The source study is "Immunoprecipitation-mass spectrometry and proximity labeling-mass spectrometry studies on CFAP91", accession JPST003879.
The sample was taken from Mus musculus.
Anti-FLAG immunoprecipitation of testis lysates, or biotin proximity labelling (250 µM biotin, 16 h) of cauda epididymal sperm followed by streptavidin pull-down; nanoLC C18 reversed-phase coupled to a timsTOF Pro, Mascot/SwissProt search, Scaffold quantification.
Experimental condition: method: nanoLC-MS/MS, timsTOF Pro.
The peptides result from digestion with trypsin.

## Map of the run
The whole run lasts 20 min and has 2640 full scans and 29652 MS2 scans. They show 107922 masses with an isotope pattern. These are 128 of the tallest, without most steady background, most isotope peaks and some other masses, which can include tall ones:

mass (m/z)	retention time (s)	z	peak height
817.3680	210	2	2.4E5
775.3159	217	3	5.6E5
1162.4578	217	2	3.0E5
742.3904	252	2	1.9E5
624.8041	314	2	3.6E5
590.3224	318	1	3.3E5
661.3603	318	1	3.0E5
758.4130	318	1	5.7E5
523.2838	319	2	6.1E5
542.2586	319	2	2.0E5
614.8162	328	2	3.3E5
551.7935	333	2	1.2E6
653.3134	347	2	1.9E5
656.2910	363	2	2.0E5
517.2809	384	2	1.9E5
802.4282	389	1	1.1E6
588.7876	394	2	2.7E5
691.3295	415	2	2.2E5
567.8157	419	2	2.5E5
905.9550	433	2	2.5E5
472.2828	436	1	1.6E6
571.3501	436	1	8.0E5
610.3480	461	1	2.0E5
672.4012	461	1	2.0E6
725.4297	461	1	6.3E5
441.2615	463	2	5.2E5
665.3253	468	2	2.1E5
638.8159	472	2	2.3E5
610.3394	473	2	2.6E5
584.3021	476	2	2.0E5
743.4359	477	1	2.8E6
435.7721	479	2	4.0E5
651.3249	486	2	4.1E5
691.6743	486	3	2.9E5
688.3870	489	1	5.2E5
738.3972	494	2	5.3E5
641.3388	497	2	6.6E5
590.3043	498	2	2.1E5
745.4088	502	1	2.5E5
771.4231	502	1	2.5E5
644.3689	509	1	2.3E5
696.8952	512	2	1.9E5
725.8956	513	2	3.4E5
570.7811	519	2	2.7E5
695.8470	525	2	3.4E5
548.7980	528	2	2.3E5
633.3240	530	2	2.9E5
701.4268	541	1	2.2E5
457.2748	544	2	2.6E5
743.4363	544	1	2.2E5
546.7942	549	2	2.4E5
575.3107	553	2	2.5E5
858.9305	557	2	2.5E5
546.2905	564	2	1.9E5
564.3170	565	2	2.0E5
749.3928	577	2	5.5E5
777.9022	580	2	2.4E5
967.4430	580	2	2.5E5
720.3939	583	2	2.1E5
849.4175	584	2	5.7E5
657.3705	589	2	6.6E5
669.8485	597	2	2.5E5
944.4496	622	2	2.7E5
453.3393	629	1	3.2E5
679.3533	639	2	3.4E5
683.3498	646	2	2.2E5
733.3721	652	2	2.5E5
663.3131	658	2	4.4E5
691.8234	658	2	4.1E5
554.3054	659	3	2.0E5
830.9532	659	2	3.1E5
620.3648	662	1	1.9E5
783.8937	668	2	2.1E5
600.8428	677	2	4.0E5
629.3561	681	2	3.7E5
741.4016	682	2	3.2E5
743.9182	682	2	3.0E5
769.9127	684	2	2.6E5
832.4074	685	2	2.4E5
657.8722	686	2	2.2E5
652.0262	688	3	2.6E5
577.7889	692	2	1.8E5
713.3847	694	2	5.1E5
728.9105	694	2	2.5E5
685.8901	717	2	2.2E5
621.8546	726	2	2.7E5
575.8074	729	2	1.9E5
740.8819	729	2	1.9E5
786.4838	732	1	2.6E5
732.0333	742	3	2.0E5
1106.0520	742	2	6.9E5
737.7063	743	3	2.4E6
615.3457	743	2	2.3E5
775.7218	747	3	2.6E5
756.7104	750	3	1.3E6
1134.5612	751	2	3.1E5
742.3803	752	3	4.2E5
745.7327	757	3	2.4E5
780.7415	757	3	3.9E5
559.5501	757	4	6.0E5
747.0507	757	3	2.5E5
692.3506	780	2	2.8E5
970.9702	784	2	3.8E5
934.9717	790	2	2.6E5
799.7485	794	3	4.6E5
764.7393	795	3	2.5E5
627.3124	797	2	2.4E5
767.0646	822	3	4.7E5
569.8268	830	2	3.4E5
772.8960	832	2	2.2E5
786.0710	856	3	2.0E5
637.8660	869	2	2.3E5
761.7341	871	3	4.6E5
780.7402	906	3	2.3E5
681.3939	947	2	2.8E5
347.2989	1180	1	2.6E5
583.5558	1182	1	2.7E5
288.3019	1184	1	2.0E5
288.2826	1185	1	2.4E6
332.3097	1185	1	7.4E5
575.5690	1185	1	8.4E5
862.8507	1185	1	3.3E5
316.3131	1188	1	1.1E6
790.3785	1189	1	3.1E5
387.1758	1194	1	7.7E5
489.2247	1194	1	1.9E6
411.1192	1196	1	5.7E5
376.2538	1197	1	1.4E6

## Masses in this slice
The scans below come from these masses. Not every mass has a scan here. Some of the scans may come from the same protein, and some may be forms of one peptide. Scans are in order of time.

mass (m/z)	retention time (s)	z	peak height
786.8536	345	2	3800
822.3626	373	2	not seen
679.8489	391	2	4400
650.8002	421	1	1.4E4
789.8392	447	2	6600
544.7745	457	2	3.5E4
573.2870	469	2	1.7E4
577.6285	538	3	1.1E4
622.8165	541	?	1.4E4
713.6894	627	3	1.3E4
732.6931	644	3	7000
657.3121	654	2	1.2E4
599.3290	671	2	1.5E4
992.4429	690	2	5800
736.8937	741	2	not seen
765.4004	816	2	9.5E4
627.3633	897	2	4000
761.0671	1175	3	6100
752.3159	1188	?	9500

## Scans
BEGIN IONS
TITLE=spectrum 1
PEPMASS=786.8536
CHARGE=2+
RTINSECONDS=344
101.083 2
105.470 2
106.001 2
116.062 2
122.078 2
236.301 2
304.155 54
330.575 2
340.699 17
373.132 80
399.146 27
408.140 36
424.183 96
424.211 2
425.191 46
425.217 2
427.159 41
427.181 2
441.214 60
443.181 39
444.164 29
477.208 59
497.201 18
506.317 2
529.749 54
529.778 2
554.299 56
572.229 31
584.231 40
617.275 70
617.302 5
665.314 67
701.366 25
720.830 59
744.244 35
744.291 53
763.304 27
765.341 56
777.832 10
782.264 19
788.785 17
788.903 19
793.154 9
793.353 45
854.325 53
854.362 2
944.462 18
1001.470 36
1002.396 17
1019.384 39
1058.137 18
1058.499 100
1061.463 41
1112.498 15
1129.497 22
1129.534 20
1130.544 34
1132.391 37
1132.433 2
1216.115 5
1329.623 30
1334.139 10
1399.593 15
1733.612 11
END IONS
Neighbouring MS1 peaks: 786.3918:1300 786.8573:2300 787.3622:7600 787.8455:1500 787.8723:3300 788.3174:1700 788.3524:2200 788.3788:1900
Best hit: [+57.0215]-GEEAAGGDQFIHER, 65% / GE[+57.0215]EAAGGDQFIHER, 5%
The fragments leave the site open.
Ions assigned under the best match:
* 373.132 = b3
* 441.214 = y3
* 497.201 = b5-H2O
* 529.749 = y9 2+
* 554.299 = y4
* 572.229 = b6
* 665.314 = y12 2+
* 701.366 = y5
* 720.830 = y13-H2O 2+
* 744.291 = b8
* 854.325 = b9-H2O
* 944.462 = y7
* 1001.470 = y8
* 1002.396 = b10-NH3
* 1058.499 = y9
* 1112.498 = y10-NH3
* 1129.534 = y10
* 1329.623 = y12

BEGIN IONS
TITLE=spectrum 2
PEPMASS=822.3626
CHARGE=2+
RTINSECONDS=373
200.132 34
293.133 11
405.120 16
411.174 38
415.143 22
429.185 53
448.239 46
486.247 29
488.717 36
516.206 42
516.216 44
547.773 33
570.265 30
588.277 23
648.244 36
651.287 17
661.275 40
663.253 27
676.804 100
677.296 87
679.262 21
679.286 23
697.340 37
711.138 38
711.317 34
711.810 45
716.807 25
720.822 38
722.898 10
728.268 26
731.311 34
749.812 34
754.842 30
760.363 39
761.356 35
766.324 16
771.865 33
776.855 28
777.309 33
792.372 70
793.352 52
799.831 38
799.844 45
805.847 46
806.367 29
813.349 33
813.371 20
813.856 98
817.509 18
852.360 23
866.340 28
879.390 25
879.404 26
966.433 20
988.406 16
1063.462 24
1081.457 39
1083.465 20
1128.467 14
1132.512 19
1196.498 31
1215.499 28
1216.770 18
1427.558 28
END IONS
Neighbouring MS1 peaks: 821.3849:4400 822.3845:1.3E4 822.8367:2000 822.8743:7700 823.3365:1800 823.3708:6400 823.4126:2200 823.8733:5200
Best hit: [+57.0215]-FSHSYLSDSDTEAK, 60%
Ions assigned:
* 411.174 = b3-H2O
* 429.185 = b3
* 448.239 = y4
* 488.717 = b8-H2O 2+
* 516.216 = b4
* 651.287 = a5
* 661.275 = b5-H2O
* 676.804 = y12 2+
* 679.286 = b5
* 711.317 = y13-H2O 2+
* 711.810 = y13-NH3 2+
* 792.372 = b6
* 813.349 = p-H2O 2+
* 813.856 = p-NH3 2+
* 852.360 = y8
* 879.404 = b7
* 1063.462 = b9-H2O
* 1081.457 = b9
* 1196.498 = b10

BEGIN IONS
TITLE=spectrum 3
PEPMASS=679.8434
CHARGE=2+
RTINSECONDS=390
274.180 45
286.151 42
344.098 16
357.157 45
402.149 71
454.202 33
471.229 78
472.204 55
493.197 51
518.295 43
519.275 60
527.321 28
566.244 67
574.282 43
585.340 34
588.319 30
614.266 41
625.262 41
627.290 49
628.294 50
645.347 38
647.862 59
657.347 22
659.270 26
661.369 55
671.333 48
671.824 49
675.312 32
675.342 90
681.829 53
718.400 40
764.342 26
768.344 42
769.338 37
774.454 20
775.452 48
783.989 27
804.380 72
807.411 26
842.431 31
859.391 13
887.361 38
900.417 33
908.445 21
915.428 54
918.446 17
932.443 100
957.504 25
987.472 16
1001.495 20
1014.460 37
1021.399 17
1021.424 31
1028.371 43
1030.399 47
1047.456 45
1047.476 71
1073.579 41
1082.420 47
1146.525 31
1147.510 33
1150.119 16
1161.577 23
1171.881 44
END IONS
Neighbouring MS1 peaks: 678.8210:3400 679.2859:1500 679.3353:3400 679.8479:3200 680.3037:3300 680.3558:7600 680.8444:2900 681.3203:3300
Best hit: LVVDQESADQVR, 99%
Ions assigned:
* 472.204 = internal-VDQE
* 588.319 = y5
* 671.333 = p-NH3 2+
* 675.342 = y6
* 804.380 = y7
* 842.431 = b8
* 915.428 = y8-NH3
* 932.443 = y8
* 1047.476 = y9
* 1146.525 = y10

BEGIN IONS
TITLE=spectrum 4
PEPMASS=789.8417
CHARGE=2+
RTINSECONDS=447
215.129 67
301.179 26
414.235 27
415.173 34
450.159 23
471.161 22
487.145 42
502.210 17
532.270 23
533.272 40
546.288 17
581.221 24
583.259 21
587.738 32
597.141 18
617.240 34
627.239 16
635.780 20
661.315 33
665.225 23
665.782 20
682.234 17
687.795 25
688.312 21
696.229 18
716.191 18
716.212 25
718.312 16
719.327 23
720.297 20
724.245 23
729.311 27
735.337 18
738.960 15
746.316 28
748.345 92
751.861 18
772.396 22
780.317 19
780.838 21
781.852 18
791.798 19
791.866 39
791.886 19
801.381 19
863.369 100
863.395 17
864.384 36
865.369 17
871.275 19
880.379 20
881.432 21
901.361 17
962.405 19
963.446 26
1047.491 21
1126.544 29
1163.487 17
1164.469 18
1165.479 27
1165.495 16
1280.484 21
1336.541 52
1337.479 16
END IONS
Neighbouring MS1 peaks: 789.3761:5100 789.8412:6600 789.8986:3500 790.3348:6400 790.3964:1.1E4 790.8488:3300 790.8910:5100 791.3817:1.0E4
Best hit: LEGDSDVDSELEDR, 99%
Ions assigned:
* 415.173 = b4
* 502.210 = b5
* 532.270 = y4
* 617.240 = b6
* 661.315 = y5
* 748.345 = y6
* 780.838 = p-H2O 2+
* 863.369 = y7
* 1336.541 = y12

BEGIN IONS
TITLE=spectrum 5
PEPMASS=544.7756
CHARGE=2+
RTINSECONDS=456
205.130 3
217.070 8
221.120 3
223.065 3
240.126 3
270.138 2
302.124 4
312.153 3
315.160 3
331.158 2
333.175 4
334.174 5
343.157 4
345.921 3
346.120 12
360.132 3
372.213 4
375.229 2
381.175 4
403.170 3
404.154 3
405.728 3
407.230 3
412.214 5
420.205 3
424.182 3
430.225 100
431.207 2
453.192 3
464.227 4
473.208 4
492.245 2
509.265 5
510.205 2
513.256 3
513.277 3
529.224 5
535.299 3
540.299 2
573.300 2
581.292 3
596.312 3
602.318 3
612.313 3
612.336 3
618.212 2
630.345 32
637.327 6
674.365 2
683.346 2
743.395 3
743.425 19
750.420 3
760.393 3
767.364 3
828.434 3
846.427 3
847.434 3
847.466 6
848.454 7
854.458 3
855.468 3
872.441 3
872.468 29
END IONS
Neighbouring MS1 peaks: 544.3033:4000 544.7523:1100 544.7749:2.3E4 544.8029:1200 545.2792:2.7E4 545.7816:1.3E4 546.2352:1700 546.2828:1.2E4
Best hit: SEELSLPEGK, 99%
Ions assigned:
* 315.160 = y3-H2O
* 333.175 = y3
* 346.120 = b3
* 372.213 = y7 2+
* 412.214 = y4-H2O
* 430.225 = y4
* 492.245 = y9-H2O 2+
* 612.336 = y6-H2O
* 630.345 = y6
* 743.425 = y7
* 854.458 = y8-H2O
* 872.468 = y8

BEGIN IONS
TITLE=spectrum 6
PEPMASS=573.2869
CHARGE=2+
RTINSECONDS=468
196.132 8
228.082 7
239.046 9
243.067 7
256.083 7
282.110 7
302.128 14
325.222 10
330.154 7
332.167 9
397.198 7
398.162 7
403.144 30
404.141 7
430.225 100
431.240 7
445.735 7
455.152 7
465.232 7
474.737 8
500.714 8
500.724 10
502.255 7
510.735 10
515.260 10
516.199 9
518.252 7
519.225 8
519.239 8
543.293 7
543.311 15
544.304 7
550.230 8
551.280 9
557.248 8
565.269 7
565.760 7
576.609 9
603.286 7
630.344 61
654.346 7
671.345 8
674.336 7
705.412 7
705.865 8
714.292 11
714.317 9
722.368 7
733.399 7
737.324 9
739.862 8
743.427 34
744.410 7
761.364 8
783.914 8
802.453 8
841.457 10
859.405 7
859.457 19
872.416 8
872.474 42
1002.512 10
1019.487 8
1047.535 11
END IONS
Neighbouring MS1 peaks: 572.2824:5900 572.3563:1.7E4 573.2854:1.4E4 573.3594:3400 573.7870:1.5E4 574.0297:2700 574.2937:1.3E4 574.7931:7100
Relative to scan 5, this peptide measures about 57.02 Da heavier. Shared peaks include scan 5's y4, y6, y7 and y8. Shifted by that mass: scan 5's b3 to 403.144.
Best hit: [+57.0215]-SEELSLPEGK, 65% / SE[+57.0215]ELSLPEGK, 5%
The fragments leave the site open.
Ions assigned under the best match:
* 403.144 = b3
* 430.225 = y4
* 543.311 = y5
* 630.344 = y6
* 743.427 = y7
* 872.474 = y8

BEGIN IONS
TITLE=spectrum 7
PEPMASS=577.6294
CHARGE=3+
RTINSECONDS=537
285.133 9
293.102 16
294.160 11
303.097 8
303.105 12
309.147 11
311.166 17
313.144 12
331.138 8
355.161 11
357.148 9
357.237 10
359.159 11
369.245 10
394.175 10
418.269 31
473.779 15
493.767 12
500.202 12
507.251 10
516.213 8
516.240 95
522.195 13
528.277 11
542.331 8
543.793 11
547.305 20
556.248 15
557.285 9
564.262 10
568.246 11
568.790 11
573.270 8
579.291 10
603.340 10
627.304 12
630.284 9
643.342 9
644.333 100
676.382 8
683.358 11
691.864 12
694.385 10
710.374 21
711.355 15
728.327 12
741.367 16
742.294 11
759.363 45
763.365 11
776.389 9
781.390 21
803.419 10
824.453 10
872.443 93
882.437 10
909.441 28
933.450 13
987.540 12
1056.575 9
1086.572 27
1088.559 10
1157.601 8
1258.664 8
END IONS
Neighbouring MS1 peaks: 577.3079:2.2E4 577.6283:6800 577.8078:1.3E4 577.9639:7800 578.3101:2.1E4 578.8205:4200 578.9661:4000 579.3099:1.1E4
Best hit: [+57.0215]-LC[+57.0215]AATATILDKPEDR, 80%
Ions assigned:
* 331.138 = b2
* 516.240 = y4
* 543.793 = y9 2+
* 556.248 = b5-H2O
* 644.333 = y5
* 691.864 = y13-H2O 2+
* 728.327 = b7-H2O
* 759.363 = y6
* 872.443 = y7
* 1086.572 = y9
* 1157.601 = y10
* 1258.664 = y11

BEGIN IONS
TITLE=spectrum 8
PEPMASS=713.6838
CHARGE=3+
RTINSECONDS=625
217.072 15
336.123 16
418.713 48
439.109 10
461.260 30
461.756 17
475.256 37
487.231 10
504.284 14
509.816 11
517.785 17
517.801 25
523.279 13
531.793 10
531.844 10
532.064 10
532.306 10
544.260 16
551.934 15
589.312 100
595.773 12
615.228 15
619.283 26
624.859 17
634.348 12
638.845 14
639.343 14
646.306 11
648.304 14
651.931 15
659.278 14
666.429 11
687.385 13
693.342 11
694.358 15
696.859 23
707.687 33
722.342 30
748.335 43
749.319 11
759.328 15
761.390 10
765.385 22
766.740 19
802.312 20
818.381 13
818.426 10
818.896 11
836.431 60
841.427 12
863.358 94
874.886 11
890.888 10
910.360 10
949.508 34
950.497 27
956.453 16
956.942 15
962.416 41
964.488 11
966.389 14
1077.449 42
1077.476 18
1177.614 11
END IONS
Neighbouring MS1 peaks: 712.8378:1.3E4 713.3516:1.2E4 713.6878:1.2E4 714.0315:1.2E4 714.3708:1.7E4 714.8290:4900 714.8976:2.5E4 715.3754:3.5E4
Best hit: VKLDHDGAILDVDEDDIEK, 99%
Ions assigned:
* 418.713 = b8 2+
* 475.256 = b9 2+
* 487.231 = y4-NH3
* 523.279 = b10-NH3 2+
* 531.793 = b10 2+
* 589.312 = b11 2+
* 595.773 = y10 2+
* 619.283 = y5
* 638.845 = b12 2+
* 639.343 = b12 2+ M+1
* 707.687 = p-H2O 3+
* 748.335 = y6
* 765.385 = b7
* 818.381 = b15 2+
* 818.426 = b8-H2O
* 836.431 = b8
* 863.358 = y7
* 890.888 = y16-H2O 2+
* 949.508 = b9
* 956.453 = y17 2+
* 962.416 = y8
* 1077.449 = y9
* 1177.614 = b11

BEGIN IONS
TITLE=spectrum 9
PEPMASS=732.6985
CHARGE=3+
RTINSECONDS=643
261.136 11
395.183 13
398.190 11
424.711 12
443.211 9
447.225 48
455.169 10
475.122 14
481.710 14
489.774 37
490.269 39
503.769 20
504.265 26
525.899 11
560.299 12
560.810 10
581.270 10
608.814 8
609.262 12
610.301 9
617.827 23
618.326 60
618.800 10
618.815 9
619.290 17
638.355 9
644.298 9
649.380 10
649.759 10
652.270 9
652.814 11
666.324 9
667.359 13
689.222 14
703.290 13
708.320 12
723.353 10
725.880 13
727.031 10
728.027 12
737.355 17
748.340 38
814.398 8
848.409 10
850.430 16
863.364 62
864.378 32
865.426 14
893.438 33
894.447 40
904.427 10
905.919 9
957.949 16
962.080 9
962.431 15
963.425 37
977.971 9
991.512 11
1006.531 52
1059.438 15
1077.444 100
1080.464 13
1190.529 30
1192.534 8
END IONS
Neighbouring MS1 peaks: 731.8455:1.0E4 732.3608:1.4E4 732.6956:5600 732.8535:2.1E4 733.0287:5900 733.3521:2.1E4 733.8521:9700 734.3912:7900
Best hit: VKLDH[+57.0215]DGAILDVDEDDIEK, 20% / [+57.0215]-VKLDHDGAILDVDEDDIEK, 15% / VKLDHD[+57.0215]GAILDVDEDDIEK, 10% / VKLD[+57.0215]HDGAILDVDEDDIEK, 10%
The fragments leave the site open.
Ions assigned under the best match:
* 443.211 = internal-LDVD
* 447.225 = b8 2+
* 481.710 = y8 2+
* 503.769 = b9 2+
* 504.265 = y4
* 608.814 = b11-H2O 2+
* 617.827 = b11 2+
* 619.290 = y5
* 667.359 = b12 2+
* 727.031 = p-NH3 3+
* 748.340 = y6
* 863.364 = y7
* 893.438 = b8
* 904.427 = b16 2+
* 962.431 = y8
* 1006.531 = b9
* 1059.438 = y9-H2O
* 1077.444 = y9
* 1190.529 = y10

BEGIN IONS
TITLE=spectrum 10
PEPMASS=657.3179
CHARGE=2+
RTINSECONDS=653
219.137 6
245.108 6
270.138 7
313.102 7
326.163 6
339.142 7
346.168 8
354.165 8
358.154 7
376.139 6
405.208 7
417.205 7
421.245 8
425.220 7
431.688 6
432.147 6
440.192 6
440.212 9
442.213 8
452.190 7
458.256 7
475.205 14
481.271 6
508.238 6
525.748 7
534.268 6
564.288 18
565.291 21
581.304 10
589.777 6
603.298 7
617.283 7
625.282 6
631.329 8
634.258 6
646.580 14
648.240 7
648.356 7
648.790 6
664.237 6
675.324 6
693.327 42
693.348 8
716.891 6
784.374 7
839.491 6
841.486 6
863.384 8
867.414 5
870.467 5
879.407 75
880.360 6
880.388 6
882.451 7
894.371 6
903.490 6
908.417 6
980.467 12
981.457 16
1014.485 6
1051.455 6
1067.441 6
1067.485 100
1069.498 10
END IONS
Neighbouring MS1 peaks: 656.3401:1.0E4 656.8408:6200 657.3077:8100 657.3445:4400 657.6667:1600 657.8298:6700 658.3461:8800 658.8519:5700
Best hit: FVSTWEFQNR, 99%
Ions assigned:
* 417.205 = b4-H2O
* 431.688 = y6-NH3 2+
* 440.212 = y6 2+
* 564.288 = y4
* 603.298 = b5-H2O
* 675.324 = y5-H2O
* 693.327 = y5
* 879.407 = y6
* 980.467 = y7
* 1067.485 = y8

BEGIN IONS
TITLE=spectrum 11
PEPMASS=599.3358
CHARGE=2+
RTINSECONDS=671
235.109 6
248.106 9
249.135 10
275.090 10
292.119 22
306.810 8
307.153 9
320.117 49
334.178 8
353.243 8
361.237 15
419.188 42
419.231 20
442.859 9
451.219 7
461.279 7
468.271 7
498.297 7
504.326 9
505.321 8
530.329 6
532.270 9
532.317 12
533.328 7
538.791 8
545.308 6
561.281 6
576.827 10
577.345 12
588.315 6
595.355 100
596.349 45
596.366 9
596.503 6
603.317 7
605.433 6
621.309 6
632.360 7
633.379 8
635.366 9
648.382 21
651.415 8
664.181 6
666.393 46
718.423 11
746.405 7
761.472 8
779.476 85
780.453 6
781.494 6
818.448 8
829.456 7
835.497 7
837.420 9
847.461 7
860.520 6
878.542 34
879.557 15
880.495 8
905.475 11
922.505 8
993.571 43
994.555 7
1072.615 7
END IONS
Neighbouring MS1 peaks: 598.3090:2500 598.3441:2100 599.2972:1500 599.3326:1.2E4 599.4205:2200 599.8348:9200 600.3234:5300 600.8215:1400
Best hit: [+57.0215]-FDVLAPHLTK, 90%
Ions assigned:
* 419.188 = b3
* 498.297 = y4
* 532.270 = b4
* 577.345 = y5-H2O
* 595.355 = y5
* 603.317 = b5
* 648.382 = y6-H2O
* 666.393 = y6
* 761.472 = y7-H2O
* 779.476 = y7
* 837.420 = b7
* 860.520 = y8-H2O
* 878.542 = y8
* 993.571 = y9

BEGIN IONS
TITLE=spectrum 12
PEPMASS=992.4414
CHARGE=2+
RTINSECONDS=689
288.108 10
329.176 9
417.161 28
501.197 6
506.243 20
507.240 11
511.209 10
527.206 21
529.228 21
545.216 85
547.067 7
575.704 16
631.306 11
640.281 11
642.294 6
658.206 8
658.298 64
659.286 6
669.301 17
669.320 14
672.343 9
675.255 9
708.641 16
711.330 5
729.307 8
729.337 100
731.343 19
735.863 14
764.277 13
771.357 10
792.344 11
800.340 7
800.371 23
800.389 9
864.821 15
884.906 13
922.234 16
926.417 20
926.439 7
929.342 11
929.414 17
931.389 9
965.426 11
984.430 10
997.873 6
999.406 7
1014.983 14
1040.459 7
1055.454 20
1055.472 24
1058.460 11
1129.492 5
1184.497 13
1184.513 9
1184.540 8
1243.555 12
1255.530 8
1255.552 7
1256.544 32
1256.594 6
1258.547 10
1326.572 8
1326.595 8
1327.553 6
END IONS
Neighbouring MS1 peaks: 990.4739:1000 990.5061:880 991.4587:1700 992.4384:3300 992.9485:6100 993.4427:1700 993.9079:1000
Best hit: [+57.0215]-TEEQIAAEEAWYETEK, 75%
Ions assigned:
* 417.161 = b3
* 506.243 = y4
* 527.206 = b4-H2O
* 545.216 = b4
* 640.281 = b5-H2O
* 658.298 = b5
* 669.301 = y5
* 711.330 = b6-H2O
* 729.337 = b6
* 800.371 = b7
* 926.417 = y7
* 929.414 = b8
* 1040.459 = b9-H2O
* 1055.472 = y8
* 1058.460 = b9
* 1129.492 = b10
* 1184.513 = y9
* 1255.552 = y10
* 1326.595 = y11

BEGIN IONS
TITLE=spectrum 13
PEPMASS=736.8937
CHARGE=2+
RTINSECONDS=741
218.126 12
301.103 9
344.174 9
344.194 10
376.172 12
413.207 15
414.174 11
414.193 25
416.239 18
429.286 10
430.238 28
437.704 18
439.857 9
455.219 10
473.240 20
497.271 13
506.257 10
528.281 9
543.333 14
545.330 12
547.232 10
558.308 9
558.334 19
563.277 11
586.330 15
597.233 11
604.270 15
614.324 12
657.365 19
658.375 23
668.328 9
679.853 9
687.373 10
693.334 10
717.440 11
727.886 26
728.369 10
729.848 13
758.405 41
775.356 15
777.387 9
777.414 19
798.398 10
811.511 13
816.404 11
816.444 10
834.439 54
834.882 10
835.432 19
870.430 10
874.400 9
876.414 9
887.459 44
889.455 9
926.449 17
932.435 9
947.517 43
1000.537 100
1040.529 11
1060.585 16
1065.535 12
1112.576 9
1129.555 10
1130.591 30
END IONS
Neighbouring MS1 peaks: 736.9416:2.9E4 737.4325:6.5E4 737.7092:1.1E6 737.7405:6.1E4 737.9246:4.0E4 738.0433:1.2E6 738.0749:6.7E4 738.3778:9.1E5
Best hit: PFVELETNLPASR, 99%
Ions assigned:
* 344.194 = b3
* 413.207 = y4-NH3
* 430.238 = y4
* 473.240 = b4
* 543.333 = y5
* 586.330 = b5
* 657.365 = y6
* 679.853 = y12-NH3 2+
* 727.886 = p-H2O 2+
* 728.369 = p-NH3 2+
* 758.405 = y7
* 798.398 = b7-H2O
* 816.404 = b7
* 870.430 = y8-NH3
* 887.459 = y8
* 1000.537 = y9
* 1112.576 = y10-NH3

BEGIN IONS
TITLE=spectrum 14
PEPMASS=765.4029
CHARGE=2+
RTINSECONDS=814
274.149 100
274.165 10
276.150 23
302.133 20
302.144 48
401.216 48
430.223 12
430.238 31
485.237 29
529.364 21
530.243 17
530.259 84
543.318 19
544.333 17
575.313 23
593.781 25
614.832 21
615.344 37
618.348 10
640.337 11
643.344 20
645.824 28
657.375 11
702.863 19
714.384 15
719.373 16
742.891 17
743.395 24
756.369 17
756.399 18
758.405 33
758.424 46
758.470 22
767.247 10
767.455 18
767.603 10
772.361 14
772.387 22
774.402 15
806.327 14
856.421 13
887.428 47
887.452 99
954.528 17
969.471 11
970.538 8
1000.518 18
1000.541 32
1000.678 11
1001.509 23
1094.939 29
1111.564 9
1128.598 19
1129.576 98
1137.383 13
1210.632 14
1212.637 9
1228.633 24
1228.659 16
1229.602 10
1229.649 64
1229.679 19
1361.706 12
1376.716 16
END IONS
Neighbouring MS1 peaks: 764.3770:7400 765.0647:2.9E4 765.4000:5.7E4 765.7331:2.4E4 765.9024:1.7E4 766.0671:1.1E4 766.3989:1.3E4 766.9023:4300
Against scan 13, the neutral mass is about 57.02 Da heavier. Shared peaks include scan 13's y4, y6, y8 and y9. Shifted by that mass: scan 13's b3 to 401.216, b4 to 530.259, b5 to 643.344.
Best hit: [+57.0215]-PFVELETNLPASR, 75%
Ions assigned:
* 401.216 = b3
* 430.238 = y4
* 530.259 = b4
* 543.318 = y5
* 614.832 = y11 2+
* 640.337 = y6-NH3
* 643.344 = b5
* 657.375 = y6
* 756.399 = p-H2O 2+
* 758.424 = y7
* 772.387 = b6
* 887.452 = y8
* 969.471 = b8-H2O
* 1000.541 = y9
* 1111.564 = y10-H2O
* 1129.576 = y10
* 1210.632 = y11-H2O
* 1228.659 = y11

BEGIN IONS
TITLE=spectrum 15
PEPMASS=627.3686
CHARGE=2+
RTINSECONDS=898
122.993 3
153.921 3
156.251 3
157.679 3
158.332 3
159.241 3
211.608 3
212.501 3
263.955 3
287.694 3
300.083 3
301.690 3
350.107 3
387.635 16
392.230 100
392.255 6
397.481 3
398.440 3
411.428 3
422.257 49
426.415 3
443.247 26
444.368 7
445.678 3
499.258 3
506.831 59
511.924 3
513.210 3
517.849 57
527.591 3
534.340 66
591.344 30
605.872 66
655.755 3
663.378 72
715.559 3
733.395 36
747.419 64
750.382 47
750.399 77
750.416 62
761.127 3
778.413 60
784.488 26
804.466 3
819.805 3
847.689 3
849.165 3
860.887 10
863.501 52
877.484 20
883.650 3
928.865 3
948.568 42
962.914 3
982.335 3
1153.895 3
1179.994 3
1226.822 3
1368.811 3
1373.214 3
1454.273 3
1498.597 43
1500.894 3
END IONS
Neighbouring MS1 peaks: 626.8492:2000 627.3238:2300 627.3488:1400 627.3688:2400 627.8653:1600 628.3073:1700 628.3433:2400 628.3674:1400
Best hit: unidentified

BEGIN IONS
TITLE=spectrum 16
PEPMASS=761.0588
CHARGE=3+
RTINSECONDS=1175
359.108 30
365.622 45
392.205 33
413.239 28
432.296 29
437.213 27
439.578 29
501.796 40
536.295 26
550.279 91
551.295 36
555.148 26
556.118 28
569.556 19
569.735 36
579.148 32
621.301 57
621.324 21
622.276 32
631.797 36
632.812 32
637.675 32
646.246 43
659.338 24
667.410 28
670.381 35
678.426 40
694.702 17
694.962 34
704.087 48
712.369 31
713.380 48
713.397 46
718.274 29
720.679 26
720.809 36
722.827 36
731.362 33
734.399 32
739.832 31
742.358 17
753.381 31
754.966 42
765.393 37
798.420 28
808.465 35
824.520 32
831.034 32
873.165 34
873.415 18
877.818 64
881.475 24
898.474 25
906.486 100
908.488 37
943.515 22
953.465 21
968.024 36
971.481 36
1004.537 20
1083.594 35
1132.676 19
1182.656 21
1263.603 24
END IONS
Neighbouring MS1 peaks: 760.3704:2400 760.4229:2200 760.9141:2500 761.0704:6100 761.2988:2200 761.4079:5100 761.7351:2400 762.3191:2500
Best hit: [+57.0215]-TTSFQHLVQYLATIAGTSGTK, 40%
Ions assigned:
* 392.205 = y4
* 550.279 = y6
* 621.324 = y7
* 622.276 = b5
* 631.797 = b10 2+
* 734.399 = y8
* 765.393 = b13-H2O 2+
* 906.486 = y10
* 953.465 = b8-H2O
* 968.024 = y18 2+
* 971.481 = b8
* 1182.656 = y12

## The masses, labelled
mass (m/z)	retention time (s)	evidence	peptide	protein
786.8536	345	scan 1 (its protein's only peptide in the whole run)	[+57.0215]-GEEAAGGDQFIHER (uncertain)	Dnph1, if the peptide is right (rests on one peptide)
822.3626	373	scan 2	[+57.0215]-FSHSYLSDSDTEAK (uncertain)	Myo18a, if the peptide is right
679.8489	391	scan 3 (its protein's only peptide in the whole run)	LVVDQESADQVR	Dnah6 (rests on one peptide)
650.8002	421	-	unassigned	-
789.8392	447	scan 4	LEGDSDVDSELEDR	Myo18a
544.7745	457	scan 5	SEELSLPEGK	Myo18a
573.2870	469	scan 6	[+57.0215]-SEELSLPEGK (uncertain)	Myo18a, if the peptide is right
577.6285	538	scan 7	[+57.0215]-LC[+57.0215]AATATILDKPEDR (uncertain)	Ddt, if the peptide is right
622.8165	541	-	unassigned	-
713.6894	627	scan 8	VKLDHDGAILDVDEDDIEK	Myo18a
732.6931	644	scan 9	VKLDH[+57.0215]DGAILDVDEDDIEK (only a guess)	Myo18a, if the peptide is right
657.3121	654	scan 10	FVSTWEFQNR	Akap14
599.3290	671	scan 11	[+57.0215]-FDVLAPHLTK	Myo18a
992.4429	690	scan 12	[+57.0215]-TEEQIAAEEAWYETEK (uncertain)	Myo18a, if the peptide is right
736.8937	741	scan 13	PFVELETNLPASR	Ddt
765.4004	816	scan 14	[+57.0215]-PFVELETNLPASR (uncertain)	Ddt, if the peptide is right
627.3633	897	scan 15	unassigned	-
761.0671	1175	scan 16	[+57.0215]-TTSFQHLVQYLATIAGTSGTK (only a guess)	Myo18a, if the peptide is right
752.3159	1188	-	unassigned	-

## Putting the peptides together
- Scans 4, 5, 8 and 11: 4 peptides of Unconventional myosin-XVIIIa (Myo18a, Q9JMH9). These scans cover residues 368-377, 380-398, 1121-1130 and 1962-1975 of its 2050 residues. Scans 2, 6, 9, 12 and 16 may belong here too.